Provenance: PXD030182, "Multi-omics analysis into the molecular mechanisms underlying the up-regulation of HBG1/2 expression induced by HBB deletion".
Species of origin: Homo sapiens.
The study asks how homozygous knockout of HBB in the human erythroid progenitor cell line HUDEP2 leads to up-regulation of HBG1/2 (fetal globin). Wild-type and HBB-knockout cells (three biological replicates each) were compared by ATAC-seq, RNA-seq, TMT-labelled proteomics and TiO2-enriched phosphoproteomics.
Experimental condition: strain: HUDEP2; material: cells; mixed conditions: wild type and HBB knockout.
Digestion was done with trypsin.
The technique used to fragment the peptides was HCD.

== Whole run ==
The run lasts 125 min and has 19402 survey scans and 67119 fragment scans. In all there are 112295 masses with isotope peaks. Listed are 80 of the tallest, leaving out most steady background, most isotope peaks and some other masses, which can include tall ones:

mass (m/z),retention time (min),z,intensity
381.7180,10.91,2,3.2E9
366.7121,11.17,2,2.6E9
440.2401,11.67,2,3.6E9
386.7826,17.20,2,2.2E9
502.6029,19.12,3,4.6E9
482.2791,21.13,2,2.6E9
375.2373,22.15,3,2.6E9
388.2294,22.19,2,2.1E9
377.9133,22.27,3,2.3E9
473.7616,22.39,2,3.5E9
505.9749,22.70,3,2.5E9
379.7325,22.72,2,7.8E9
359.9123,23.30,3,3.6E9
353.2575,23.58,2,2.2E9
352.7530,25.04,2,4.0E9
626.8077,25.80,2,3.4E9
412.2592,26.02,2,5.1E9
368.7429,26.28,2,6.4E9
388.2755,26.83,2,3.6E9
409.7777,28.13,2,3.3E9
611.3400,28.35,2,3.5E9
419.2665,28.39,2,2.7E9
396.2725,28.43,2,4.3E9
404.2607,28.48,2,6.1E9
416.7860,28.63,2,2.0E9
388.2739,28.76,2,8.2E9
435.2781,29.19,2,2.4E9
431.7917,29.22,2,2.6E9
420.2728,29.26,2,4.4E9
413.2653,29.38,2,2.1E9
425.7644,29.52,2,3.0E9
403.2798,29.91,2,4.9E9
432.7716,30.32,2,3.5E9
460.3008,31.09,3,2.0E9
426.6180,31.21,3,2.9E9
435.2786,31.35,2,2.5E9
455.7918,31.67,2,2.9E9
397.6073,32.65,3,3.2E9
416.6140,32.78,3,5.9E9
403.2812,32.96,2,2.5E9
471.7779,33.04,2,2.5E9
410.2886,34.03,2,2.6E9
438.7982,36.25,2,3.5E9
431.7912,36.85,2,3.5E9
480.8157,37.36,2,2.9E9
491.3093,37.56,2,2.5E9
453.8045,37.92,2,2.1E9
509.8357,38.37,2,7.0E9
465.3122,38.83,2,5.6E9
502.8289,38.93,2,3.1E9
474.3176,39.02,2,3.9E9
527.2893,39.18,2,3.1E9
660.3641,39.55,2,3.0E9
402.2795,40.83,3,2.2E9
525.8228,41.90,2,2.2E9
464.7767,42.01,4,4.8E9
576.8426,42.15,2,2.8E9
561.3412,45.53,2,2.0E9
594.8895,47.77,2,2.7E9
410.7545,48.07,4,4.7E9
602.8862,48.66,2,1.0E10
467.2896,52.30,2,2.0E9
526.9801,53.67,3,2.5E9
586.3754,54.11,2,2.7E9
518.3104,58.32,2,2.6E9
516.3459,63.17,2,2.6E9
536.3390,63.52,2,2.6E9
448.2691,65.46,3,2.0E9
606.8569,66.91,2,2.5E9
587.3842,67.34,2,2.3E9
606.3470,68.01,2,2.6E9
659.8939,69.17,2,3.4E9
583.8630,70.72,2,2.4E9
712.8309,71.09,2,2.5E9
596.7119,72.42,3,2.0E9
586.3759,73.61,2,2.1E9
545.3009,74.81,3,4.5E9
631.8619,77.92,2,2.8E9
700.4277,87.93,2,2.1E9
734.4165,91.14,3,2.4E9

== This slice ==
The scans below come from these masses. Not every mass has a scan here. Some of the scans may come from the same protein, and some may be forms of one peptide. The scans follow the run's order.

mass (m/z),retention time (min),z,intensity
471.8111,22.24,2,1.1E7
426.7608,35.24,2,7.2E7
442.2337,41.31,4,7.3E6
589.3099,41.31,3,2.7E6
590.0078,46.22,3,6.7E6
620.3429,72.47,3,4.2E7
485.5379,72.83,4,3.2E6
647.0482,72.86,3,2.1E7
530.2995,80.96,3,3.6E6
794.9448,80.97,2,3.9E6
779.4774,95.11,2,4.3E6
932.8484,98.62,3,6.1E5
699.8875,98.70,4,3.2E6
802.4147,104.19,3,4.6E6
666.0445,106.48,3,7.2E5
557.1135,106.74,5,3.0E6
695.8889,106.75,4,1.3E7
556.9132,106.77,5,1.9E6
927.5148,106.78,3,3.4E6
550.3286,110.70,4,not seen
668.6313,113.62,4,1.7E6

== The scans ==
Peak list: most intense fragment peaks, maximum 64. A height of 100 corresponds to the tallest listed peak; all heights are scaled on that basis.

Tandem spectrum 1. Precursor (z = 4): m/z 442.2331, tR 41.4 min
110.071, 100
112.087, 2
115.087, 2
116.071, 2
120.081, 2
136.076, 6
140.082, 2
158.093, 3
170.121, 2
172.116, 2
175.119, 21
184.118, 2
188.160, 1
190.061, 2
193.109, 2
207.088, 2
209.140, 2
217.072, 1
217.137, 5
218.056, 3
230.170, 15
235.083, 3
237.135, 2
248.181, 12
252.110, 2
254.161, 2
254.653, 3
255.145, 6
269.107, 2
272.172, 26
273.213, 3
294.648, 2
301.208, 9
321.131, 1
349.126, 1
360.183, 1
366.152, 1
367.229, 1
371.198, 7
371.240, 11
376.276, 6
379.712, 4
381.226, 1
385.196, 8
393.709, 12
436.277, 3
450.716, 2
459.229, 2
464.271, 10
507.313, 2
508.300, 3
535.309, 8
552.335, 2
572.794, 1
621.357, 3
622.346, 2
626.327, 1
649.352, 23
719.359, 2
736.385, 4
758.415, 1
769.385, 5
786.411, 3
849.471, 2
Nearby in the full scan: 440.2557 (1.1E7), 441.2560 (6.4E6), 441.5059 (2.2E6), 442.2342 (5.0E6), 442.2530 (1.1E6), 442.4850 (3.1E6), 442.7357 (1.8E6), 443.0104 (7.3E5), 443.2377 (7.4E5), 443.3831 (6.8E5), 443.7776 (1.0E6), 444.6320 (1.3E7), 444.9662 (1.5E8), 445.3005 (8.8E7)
Matches:
  (+229.16)-AYANHMINNHVPR, probability 0.99
Peak annotations: Imm-H (110.071); Imm-R-NH3 (112.087); Imm-Y (136.076); y1-NH3 (158.093); y1 (175.119); int. HV-CO (209.140); intact tag (230.170); int. HV (237.135); int. NH (252.110); y2-H2O (254.161); y4^2 (254.653); y2-NH3 (255.145); int. HM (269.107); y2 (272.172); a1 (273.213); b1 (301.208); y6-NH3^2 (360.183); int. NNH (366.152); y3 (371.240); b5-NH3^2 (385.196); b5^2 (393.709); a2 (436.277); b6-NH3^2 (450.716); b6^2 (459.229); b2 (464.271); a3 (507.313); y4 (508.300); b3 (535.309); b8^2 (572.794); a4 (621.357); y5 (622.346); b4 (649.352); y6-NH3 (719.359); y6 (736.385); a5 (758.415); b5-NH3 (769.385); b5 (786.411); y7 (849.471)

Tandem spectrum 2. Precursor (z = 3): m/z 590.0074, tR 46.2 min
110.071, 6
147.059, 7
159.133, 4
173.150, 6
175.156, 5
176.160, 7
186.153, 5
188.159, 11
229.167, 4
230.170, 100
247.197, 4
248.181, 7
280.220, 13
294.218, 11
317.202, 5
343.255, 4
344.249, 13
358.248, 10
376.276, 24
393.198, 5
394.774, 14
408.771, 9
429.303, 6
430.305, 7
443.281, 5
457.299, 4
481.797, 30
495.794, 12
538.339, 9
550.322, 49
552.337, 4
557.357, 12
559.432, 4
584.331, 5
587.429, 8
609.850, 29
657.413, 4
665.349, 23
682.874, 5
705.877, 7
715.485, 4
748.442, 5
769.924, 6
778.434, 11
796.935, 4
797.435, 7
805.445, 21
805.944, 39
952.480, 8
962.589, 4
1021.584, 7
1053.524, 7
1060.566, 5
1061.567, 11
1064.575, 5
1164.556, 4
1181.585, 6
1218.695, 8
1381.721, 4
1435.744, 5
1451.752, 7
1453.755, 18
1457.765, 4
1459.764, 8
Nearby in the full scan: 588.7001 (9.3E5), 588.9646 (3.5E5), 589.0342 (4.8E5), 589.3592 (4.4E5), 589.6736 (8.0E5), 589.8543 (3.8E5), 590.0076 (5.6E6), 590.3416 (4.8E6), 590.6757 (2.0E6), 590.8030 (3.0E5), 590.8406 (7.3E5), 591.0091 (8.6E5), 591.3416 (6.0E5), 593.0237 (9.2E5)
Matches:
  [+229.1629]-K[+229.1629]QTC[+71.0371]LDC[+71.0371]K[+229.1629], probability 0.90
Peak annotations: intact tag (230.170); b1^2 (294.218); b2^2 (358.248); y1 (376.276); b3^2 (408.771); b4^2 (495.794); y2 (550.322); b5^2 (552.337); a1 (559.432); prec-NH3^3 (584.331); b1 (587.429); b6^2 (609.850); y3 (665.349); b2 (715.485); y4 (778.434); y5 (952.480); y6 (1053.524); y7-NH3 (1164.556); y7 (1181.585); b6 (1218.695)

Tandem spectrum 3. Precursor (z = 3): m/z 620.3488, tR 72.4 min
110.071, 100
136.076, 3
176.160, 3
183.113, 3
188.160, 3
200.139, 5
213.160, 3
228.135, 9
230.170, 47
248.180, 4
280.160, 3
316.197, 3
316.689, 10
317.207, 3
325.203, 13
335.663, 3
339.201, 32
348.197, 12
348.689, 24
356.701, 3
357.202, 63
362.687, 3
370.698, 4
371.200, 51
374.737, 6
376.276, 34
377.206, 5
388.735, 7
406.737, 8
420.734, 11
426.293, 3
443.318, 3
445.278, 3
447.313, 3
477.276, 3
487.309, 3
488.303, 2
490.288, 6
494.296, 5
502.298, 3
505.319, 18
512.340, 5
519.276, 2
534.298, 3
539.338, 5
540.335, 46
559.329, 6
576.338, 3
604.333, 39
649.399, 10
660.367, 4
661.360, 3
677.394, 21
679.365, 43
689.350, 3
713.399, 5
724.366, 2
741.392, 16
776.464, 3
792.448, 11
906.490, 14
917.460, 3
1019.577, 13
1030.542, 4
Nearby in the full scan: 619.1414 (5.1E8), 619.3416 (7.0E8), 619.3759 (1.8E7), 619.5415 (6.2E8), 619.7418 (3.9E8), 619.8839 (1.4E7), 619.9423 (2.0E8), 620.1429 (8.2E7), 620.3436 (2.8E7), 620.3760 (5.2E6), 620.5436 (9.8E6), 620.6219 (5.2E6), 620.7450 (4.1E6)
Matches:
  [+229.1629]-M[+15.9949]LNHVLNIC[+71.0371]EK[+229.1629], probability 0.90
Peak annotations: Imm-H (110.071); int. LN-CO (200.139); int. VL (213.160); int. LN (228.135); intact tag (230.170); b4-NH3^2 (362.687); b4^2 (371.200); y1 (376.276); b1 (377.206); b5^2 (420.734); b2-CH4SO (426.293); b6^2 (477.276); y2-H2O (487.309); b2 (490.288); y2 (505.319); b7^2 (534.298); b3-CH4SO (540.335); a3 (576.338); b3 (604.333); y3-H2O (661.360); b4-CH4SO (677.394); y3 (679.365); a4 (713.399); b4-NH3 (724.366); b4 (741.392); b5-CH4SO (776.464); y4 (792.448); y5 (906.490); y6 (1019.577)

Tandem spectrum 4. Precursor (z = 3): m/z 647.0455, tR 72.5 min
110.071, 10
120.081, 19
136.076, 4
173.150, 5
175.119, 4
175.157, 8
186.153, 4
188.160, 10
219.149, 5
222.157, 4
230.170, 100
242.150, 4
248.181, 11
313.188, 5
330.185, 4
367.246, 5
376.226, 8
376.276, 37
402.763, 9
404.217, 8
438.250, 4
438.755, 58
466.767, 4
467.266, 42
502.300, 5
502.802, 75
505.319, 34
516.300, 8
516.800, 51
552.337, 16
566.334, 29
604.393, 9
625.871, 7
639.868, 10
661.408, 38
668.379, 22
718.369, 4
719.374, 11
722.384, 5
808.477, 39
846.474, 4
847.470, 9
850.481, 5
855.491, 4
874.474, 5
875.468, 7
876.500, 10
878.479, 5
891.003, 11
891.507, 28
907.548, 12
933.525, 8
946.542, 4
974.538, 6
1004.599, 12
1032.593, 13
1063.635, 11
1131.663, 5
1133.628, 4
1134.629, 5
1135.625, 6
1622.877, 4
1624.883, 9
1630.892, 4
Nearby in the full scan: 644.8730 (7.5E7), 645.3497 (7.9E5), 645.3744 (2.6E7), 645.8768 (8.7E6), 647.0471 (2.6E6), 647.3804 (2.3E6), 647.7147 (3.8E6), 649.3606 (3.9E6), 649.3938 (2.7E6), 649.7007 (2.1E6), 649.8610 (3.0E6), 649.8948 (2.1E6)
Matches:
  [+229.1629]-C[+71.0371]K[+229.1629]DGVVFGVEK[+229.1629], probability 0.90
Peak annotations: Imm-F (120.081); intact tag (230.170); a1 (376.226); y1 (376.276); b1 (404.217); b3^2 (438.755); b4^2 (467.266); y2 (505.319); b5^2 (516.800); b6^2 (566.334); y3 (604.393); b7^2 (639.868); y4 (661.408); b8^2 (668.379); y5 (808.477); b3 (876.500); y6 (907.548); b4 (933.525); a5 (1004.599); b5 (1032.593); y8 (1063.635); b6 (1131.663)

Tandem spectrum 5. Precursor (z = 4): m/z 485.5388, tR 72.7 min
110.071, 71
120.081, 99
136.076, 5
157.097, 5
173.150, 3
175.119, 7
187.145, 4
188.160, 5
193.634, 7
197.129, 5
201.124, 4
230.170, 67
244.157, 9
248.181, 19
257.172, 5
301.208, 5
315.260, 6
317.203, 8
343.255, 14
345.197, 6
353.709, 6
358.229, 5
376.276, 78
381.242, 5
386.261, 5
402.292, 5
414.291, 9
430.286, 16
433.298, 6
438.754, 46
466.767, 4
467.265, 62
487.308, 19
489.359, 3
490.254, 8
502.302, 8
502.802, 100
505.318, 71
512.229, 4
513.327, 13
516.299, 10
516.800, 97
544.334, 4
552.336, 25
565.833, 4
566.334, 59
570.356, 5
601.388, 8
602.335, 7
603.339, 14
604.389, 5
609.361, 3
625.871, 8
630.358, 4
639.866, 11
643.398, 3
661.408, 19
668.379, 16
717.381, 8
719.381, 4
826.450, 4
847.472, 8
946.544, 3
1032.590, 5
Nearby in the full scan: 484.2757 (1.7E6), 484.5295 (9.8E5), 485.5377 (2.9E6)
Same neutral mass as scan 4, at another charge and at about the same time. Shared peaks include scan 4's b5^2, b6^2, b7^2, b8^2, y1, y2, y3 and y4.
Matches:
  [+229.1629]-C[+71.0371]K[+229.1629]DGVVFGVEK[+229.1629], probability 0.90
Peak annotations: Imm-F (120.081); int. GV (157.097); intact tag (230.170); y2-H2O^2 (244.157); y1 (376.276); b2^2 (381.242); b3^2 (438.754); b4^2 (467.265); y2-H2O (487.308); y2 (505.318); b5^2 (516.800); b6^2 (566.334); y3 (604.389); b7^2 (639.866); y4-H2O (643.398); y4 (661.408); b8^2 (668.379); b5 (1032.590)

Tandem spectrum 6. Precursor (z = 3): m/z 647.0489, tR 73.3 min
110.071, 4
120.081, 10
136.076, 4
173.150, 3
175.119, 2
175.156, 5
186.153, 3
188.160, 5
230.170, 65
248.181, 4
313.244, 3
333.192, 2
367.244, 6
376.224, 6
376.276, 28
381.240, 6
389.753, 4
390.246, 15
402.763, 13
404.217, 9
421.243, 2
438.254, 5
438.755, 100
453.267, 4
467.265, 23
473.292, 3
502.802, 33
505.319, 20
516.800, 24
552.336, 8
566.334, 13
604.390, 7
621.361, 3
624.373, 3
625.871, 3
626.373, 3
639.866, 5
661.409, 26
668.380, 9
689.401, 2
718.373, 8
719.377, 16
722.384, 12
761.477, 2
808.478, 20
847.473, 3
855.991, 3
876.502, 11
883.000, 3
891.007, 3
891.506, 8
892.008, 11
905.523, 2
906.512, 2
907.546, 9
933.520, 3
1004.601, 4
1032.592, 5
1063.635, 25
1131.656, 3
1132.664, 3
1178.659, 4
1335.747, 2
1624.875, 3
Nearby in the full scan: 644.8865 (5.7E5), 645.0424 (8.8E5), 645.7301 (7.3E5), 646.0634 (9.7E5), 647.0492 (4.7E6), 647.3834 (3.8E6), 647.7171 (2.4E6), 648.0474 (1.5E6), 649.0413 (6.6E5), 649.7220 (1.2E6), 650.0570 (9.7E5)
Same neutral mass as scan 5, in a different charge state. The peaks in common include that scan's b5^2, b6^2, b7^2, b8^2, y1, y2, y3 and y4.
Matches:
  [+229.1629]-C[+71.0371]K[+229.1629]DGVVFGVEK[+229.1629], probability 0.90
Peak annotations: Imm-F (120.081); intact tag (230.170); a1 (376.224); y1 (376.276); b2^2 (381.240); b1 (404.217); b3^2 (438.755); b4^2 (467.265); int. K[+229.1629]D (473.292); y2 (505.319); b5^2 (516.800); b6^2 (566.334); y3 (604.390); b7^2 (639.866); y4 (661.409); b8^2 (668.380); b2 (761.477); y5 (808.478); b3 (876.502); a4 (905.523); y6 (907.546); b4 (933.520); a5 (1004.601); b5 (1032.592); y8 (1063.635); b6 (1131.656); b6 13C (1132.664); y9 (1178.659); b8 (1335.747)

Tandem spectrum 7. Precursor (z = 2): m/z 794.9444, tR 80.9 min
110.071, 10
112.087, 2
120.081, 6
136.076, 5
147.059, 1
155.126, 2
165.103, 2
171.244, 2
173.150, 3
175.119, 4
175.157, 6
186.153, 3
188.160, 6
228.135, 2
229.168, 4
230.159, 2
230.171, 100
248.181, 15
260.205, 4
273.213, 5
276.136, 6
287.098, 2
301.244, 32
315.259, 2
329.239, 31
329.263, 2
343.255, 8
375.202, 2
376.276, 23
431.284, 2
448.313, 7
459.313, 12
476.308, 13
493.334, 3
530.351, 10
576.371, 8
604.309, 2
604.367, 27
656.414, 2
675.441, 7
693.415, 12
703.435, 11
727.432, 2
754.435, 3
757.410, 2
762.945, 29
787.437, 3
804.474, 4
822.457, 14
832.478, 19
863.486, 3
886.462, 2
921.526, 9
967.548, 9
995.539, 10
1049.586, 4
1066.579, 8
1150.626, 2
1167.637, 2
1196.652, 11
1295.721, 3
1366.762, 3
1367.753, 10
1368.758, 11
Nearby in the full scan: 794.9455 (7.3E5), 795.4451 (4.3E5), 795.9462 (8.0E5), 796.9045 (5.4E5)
Matches:
  (+229.16)-VFQVEYAM(+15.99)K(+229.16), probability 0.99
Peak annotations: Imm-F (120.081); Imm-Y (136.076); intact tag (230.171); a1 (301.244); b1 (329.239); int. FQV (375.202); y1 (376.276); a2 (448.313); y2-CH4SO (459.313); b2 (476.308); y3-CH4SO (530.351); a3 (576.371); b3 (604.367); a4 (675.441); y4-CH4SO (693.415); b4 (703.435); y4 (757.410); prec-CH4SO^2 (762.945); y5-CH4SO (822.457); b5 (832.478); y5 (886.462); y6-CH4SO (921.526); a6 (967.548); b6 (995.539); y7-CH4SO (1049.586); b7 (1066.579); y8-CH4SO (1196.652)

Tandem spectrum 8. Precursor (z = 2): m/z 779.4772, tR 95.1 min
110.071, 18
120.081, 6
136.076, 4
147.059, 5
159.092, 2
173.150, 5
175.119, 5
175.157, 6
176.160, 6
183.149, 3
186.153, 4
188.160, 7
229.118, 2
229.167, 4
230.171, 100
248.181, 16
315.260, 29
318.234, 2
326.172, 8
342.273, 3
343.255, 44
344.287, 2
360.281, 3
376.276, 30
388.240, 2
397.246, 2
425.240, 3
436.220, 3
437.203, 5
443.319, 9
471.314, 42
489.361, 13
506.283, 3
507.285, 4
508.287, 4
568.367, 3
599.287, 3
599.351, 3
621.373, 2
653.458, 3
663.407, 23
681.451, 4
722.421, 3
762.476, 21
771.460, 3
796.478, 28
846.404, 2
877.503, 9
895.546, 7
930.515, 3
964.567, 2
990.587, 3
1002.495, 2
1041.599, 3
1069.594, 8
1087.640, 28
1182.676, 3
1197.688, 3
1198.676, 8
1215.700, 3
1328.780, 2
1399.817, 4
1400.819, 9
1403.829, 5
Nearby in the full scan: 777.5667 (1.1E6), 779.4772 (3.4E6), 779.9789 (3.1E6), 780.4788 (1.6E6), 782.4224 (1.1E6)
Matches:
  [+229.1629]-IQPLDVC[+71.0371]IK[+229.1629], probability 0.90
Peak annotations: int. LD (229.118); intact tag (230.171); a1 (315.260); int. PLD (326.172); b1 (343.255); y1 (376.276); int. PLDV (425.240); a2 (443.319); b2 (471.314); y2 (489.361); b3 (568.367); int. PLDVC[+71.0371] (599.287); y8-H2O^2 (599.351); a4 (653.458); y3 (663.407); b4 (681.451); y4 (762.476); b5 (796.478); y5 (877.503); b6 (895.546); y6 (990.587); a7 (1041.599); b7 (1069.594); y7 (1087.640); b8 (1182.676); y8-H2O (1197.688); y8-NH3 (1198.676); y8 (1215.700)

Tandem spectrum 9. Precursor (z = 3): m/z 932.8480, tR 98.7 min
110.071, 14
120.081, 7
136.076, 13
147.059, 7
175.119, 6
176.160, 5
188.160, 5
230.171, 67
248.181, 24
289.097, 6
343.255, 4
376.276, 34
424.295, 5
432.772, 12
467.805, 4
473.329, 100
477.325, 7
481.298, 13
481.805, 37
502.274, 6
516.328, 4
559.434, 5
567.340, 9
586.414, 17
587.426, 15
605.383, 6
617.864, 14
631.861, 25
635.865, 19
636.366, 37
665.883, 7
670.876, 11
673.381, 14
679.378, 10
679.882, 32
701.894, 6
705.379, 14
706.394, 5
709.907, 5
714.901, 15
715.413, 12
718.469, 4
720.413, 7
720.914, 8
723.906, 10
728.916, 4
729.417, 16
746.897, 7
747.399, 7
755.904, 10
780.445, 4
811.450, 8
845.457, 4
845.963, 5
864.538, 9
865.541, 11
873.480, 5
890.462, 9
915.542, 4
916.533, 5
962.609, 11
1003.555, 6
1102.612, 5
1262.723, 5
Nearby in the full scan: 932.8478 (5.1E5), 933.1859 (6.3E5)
Matches:
  [+229.1629]-K[+229.1629]FLDGNEM[+15.9949]TLADC[+71.0371]NLLPK[+229.1629], probability 0.90
Peak annotations: Imm-F (120.081); intact tag (230.171); y1 (376.276); b3^2 (424.295); y2 (473.329); b4^2 (481.805); a1 (559.434); b6^2 (567.340); y3 (586.414); b1 (587.426); b7^2 (631.861); b8^2 (705.379); b9-H2O^2 (746.897); b9-H2O^2 13C (747.399); b9^2 (755.904); b4 (962.609); y7 (1102.612); b7 (1262.723)

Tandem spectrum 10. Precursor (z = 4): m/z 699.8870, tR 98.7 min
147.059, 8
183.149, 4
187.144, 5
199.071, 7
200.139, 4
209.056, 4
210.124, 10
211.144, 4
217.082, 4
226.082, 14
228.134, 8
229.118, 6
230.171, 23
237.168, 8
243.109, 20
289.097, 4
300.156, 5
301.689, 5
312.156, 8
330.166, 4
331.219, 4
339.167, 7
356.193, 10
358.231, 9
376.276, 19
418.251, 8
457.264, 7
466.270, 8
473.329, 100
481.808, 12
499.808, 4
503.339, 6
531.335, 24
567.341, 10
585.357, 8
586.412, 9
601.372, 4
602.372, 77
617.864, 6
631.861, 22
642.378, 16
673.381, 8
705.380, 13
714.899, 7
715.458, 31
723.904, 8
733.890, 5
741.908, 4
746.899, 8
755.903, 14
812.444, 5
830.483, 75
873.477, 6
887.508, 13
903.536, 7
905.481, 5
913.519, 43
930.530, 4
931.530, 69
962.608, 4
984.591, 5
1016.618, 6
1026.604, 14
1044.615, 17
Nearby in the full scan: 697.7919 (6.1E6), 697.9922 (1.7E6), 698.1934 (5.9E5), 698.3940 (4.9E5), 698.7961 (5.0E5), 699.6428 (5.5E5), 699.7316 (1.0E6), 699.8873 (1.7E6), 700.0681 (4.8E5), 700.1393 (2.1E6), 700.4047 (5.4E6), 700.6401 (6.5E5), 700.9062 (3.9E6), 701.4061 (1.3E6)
Same neutral mass as scan 9, in a different charge state and at about the same time. Shared peaks include scan 9's b4^2, b6^2, b7^2, b8^2, b9^2, y1, y2 and y3.
Matches:
  [+229.1629]-K[+229.1629]FLDGNEM[+15.9949]TLADC[+71.0371]NLLPK[+229.1629], probability 0.90
Peak annotations: intact tag (230.171); y2^2 (237.168); int. LAD (300.156); y1 (376.276); y2 (473.329); b4^2 (481.808); b6^2 (567.341); y3 (586.412); b7^2 (631.861); b8^2 (705.380); b9-H2O^2 (746.899); b9^2 (755.903); b10^2 (812.444); b12^2 (905.481); b4 (962.608)

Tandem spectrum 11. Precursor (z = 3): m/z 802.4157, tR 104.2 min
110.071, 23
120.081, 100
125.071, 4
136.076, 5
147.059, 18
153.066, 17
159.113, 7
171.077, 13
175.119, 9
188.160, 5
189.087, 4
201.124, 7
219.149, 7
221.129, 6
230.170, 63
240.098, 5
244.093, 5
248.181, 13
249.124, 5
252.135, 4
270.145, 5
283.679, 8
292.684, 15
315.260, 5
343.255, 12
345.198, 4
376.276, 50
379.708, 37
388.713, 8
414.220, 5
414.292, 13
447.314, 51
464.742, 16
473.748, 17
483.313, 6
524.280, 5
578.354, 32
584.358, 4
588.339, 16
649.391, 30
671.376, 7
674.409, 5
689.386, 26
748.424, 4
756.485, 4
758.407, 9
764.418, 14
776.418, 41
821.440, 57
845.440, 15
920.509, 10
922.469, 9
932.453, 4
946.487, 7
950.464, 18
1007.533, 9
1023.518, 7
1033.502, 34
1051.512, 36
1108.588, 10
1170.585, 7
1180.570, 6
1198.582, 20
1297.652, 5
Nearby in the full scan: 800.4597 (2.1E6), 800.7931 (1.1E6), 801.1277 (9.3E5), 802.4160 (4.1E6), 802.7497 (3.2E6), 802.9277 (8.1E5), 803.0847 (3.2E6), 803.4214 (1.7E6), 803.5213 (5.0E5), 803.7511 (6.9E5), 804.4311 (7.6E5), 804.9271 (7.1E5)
Matches:
  [+229.1629]-LAC[+71.0371]TSC[+71.0371]TFVTSVGDAMAK[+229.1629], probability 0.90
Peak annotations: Imm-F (120.081); int. TS-H2O (171.077); int. TS (189.087); int. VT (201.124); int. TF-CO (221.129); intact tag (230.170); int. GDA (244.093); int. TF (249.124); a1 (315.260); b1 (343.255); y1 (376.276); b2 (414.292); y2 (447.314); y3 (578.354); b3 (588.339); y4 (649.391); b4-H2O (671.376); b4 (689.386); a5 (748.424); b5-H2O (758.407); y5 (764.418); b5 (776.418); y6 (821.440); y7 (920.509); a6 (922.469); b6-H2O (932.453); b6 (950.464); y8 (1007.533); a7 (1023.518); b7-H2O (1033.502); b7 (1051.512); y9 (1108.588); a8 (1170.585); b8-H2O (1180.570); b8 (1198.582); b9 (1297.652)

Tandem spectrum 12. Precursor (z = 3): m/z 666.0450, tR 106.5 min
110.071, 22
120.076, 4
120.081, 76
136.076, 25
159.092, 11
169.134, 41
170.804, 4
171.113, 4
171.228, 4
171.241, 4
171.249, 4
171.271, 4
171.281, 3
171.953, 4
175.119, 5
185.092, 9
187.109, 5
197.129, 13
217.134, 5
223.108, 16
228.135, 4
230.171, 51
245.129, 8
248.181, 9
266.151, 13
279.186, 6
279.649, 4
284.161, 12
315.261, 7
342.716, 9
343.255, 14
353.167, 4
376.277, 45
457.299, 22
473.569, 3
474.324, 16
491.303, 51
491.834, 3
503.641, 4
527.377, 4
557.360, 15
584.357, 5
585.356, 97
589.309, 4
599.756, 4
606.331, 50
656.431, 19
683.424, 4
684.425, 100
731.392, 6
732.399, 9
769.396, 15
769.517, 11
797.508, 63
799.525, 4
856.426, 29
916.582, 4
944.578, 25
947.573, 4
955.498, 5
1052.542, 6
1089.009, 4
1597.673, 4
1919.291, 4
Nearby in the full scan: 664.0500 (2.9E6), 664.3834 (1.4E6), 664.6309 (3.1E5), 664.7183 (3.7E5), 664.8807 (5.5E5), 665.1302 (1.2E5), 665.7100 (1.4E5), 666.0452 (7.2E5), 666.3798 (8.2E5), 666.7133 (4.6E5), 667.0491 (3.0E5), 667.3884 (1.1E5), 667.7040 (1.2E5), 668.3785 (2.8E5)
Matches:
  (+229.16)-LNQVIFPVSYN(+0.98)DK(+229.16), probability 0.99
Peak annotations: Imm-F (120.081); Imm-Y (136.076); int. PV-CO (169.134); int. VS (187.109); int. PV (197.129); int. FP-CO (217.134); int. QV (228.135); intact tag (230.171); int. FP (245.129); int. PVS-H2O (266.151); int. PVS (284.161); a1 (315.261); b1 (343.255); y1 (376.277); b2 (457.299); y2 (491.303); a3 (557.360); b3 (585.356); y3-NH3 (589.309); y3 (606.331); a4 (656.431); b4 (684.425); y4 (769.396); a5 (769.517); b5 (797.508); y5 (856.426); a6 (916.582); b6 (944.578); y6 (955.498); y7 (1052.542)

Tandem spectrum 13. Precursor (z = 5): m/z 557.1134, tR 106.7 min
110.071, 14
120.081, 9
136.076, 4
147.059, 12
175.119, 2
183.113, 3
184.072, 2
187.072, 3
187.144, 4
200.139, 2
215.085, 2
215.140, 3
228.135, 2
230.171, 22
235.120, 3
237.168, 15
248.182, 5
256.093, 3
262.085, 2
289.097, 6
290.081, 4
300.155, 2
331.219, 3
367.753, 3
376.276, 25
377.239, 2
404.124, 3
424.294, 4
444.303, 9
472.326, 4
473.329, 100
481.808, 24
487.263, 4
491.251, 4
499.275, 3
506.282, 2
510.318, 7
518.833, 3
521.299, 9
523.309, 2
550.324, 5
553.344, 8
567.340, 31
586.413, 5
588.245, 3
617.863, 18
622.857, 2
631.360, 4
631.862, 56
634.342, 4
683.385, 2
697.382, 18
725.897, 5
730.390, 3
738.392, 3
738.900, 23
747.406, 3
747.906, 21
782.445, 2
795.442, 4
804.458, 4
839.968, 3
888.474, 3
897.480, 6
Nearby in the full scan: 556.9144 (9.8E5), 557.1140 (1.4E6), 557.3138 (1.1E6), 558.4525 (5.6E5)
Matches:
  [+229.1629]-K[+229.1629]FLDGNEMTLADC[+71.0371]NLLPK[+229.1629] selected as M+1, probability 0.90
Peak annotations: Imm-F (120.081); int. AD (187.072); int. TL-CO (187.144); int. NL-CO (200.139); int. TL (215.140); int. NL (228.135); intact tag (230.171); y2^2 (237.168); int. DC[+71.0371]-CO (262.085); int. C[+71.0371]N (289.097); int. DC[+71.0371] (290.081); int. LAD (300.155); b2^2 (367.753); y1 (376.276); int. DC[+71.0371]N (404.124); b3^2 (424.294); y2 (473.329); b4^2 (481.808); b5^2 (510.318); b6^2 (567.340); y3 (586.413); b7-H2O^2 (622.857); b7^2 (631.862); b8^2 (697.382); b9-H2O^2 (738.900); b9^2 (747.906); b10-H2O^2 (795.442); b11^2 (839.968); b12-H2O^2 (888.474); b12^2 (897.480)

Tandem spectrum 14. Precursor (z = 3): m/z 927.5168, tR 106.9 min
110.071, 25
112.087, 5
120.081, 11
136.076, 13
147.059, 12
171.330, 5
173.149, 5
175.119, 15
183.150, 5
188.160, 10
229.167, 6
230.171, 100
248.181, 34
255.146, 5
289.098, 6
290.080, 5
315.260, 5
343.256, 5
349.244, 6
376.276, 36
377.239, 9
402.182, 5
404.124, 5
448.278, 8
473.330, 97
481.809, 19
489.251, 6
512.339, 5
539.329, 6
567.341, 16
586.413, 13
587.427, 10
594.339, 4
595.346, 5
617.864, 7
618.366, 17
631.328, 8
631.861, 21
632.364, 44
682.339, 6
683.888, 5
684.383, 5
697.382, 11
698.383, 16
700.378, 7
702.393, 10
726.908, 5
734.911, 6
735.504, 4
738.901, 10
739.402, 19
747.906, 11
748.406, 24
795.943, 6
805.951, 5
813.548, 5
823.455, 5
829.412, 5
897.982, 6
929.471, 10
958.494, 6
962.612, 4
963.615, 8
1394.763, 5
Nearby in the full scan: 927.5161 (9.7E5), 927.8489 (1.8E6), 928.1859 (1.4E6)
Compared with scan 10, this peptide measures about 15.99 Da lighter. The peaks in common include that scan's b4, b4^2, b6^2, b7^2, y1, y2 and y3. Shifted by that mass, divided by the ion's charge: that scan's b8^2 to 697.382, b9^2 to 747.906.
Matches:
  [+229.1629]-K[+229.1629]FLDGNEMTLADC[+71.0371]NLLPK[+229.1629], probability 0.90
Peak annotations: Imm-F (120.081); intact tag (230.171); y1 (376.276); int. C[+71.0371]NL (402.182); int. DC[+71.0371]N (404.124); y2 (473.330); b4^2 (481.809); b6^2 (567.341); y3 (586.413); b1 (587.427); b7^2 (631.861); b8^2 (697.382); b9-H2O^2 (738.901); b9^2 (747.906); b10-NH3^2 (795.943); y5 (813.548); b4 (962.612)

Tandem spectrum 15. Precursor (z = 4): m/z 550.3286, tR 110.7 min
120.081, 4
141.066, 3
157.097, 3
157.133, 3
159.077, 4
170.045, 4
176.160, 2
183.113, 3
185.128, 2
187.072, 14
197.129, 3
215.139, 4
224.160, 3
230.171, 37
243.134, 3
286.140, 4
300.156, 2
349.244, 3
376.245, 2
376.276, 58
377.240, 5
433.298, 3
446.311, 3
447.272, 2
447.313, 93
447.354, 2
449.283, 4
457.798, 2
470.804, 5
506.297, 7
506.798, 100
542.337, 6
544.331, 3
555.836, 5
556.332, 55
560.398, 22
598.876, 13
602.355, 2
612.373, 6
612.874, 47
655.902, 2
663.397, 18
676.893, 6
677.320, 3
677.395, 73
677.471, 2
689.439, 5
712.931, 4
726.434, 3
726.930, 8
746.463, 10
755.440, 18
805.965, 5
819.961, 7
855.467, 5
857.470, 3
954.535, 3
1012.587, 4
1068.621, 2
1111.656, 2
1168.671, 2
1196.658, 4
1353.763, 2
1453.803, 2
Matches:
  (+229.16)-FYK(+229.16)DVLEVGELAK(+229.16), probability 0.90
Peak annotations: Imm-F (120.081); int. VG (157.097); int. LA-CO (157.133); int. GE-CO (159.077); int. LA (185.128); int. GE (187.072); int. LE-CO (215.139); y2^2 (224.160); intact tag (230.171); int. LE (243.134); int. EVG (286.140); int. GEL (300.156); a1 (349.244); y1 (376.276); b1 (377.240); y2 (447.313); b3^2 (449.283); b4^2 (506.798); y8^2 (544.331); b5^2 (556.332); y3 (560.398); b6^2 (612.874); b7^2 (677.395); y4 (689.439); b8^2 (726.930); y5 (746.463); b9^2 (755.440); b10^2 (819.961); b4 (1012.587); b5 (1111.656)

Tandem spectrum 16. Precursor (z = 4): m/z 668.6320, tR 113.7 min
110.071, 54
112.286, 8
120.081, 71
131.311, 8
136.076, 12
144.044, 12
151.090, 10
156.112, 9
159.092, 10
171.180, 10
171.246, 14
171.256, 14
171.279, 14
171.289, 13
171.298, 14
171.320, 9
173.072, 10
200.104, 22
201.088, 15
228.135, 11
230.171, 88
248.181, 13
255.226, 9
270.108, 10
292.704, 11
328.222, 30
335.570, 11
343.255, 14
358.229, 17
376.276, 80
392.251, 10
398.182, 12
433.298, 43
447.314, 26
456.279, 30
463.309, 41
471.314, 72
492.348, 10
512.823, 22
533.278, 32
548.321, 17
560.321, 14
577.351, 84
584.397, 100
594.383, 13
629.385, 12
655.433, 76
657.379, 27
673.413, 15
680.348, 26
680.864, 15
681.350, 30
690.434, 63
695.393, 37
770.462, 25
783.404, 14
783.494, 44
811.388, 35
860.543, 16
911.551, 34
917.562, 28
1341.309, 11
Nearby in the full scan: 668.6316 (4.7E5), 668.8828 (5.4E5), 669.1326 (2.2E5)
Matches:
  (+229.16)-QLLAQQLGAESADSIGAVLNSK(+229.16), probability 0.99
Peak annotations: int. AQ (200.104); int. AE (201.088); int. LN (228.135); intact tag (230.171); b1 (358.229); y1 (376.276); y2 (463.309); b2 (471.314); y3-NH3 (560.321); y3 (577.351); b3 (584.397); b4 (655.433); y4-NH3 (673.413); y4 (690.434); b5 (783.494); y6 (860.543); b6 (911.551); y7 (917.562)
Likely co-fragmented peptide: (+229.16)-TSDFMPWNVFDGK(+229.16), charge 3, m/z 668.01; its peaks: y2 (433.298); b3 (533.278); y3 (548.321); b4 (680.348); y4 (695.393); b5 (811.388)

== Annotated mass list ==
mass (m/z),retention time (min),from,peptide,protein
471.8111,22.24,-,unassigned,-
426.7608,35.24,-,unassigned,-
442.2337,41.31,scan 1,(+229.16)-AYANHMINNHVPR,POGZ
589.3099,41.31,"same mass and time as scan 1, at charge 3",(+229.16)-AYANHMINNHVPR,POGZ
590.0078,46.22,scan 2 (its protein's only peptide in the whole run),[+229.1629]-K[+229.1629]QTC[+71.0371]LDC[+71.0371]K[+229.1629],RFFL (rests on one peptide)
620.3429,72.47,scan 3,[+229.1629]-M[+15.9949]LNHVLNIC[+71.0371]EK[+229.1629],NAA50
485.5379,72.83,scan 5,[+229.1629]-C[+71.0371]K[+229.1629]DGVVFGVEK[+229.1629],PSMA3
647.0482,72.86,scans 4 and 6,[+229.1629]-C[+71.0371]K[+229.1629]DGVVFGVEK[+229.1629],PSMA3
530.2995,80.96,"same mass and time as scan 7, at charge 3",(+229.16)-VFQVEYAM(+15.99)K(+229.16),PSMA3
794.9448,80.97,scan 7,(+229.16)-VFQVEYAM(+15.99)K(+229.16),PSMA3
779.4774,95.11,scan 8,[+229.1629]-IQPLDVC[+71.0371]IK[+229.1629],POGZ
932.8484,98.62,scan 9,[+229.1629]-K[+229.1629]FLDGNEM[+15.9949]TLADC[+71.0371]NLLPK[+229.1629],CLIC4
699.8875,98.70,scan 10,[+229.1629]-K[+229.1629]FLDGNEM[+15.9949]TLADC[+71.0371]NLLPK[+229.1629],CLIC4
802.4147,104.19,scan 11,[+229.1629]-LAC[+71.0371]TSC[+71.0371]TFVTSVGDAMAK[+229.1629],POGZ
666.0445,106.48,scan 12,(+229.16)-LNQVIFPVSYN(+0.98)DK(+229.16),NAA50
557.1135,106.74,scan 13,[+229.1629]-K[+229.1629]FLDGNEMTLADC[+71.0371]NLLPK[+229.1629] selected as M+1,CLIC4
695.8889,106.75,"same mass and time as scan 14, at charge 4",[+229.1629]-K[+229.1629]FLDGNEMTLADC[+71.0371]NLLPK[+229.1629],CLIC4
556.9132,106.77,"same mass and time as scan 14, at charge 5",[+229.1629]-K[+229.1629]FLDGNEMTLADC[+71.0371]NLLPK[+229.1629],CLIC4
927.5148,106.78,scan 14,[+229.1629]-K[+229.1629]FLDGNEMTLADC[+71.0371]NLLPK[+229.1629],CLIC4
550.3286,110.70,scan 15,(+229.16)-FYK(+229.16)DVLEVGELAK(+229.16),NAA50
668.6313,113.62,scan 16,(+229.16)-QLLAQQLGAESADSIGAVLNSK(+229.16),METTL14

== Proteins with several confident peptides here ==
- Scans 1, 8 and 11: 3 peptides of Pogo transposable element with ZNF domain (POGZ, Q7Z3K3). These scans cover residues 785-797, 815-832 and 1261-1269 of its 1410 residues.
- Scans 3, 12 and 15: 3 peptides of N-alpha-acetyltransferase 50 (NAA50, Q9GZZ1). These scans cover residues 22-47 and 92-102 of its 169 residues.
- Scans 4, 5, 6 and 7: 2 peptides of Proteasome subunit alpha type-3 (PSMA3, P25788). These scans cover residues 21-29 and 42-52 of its 255 residues.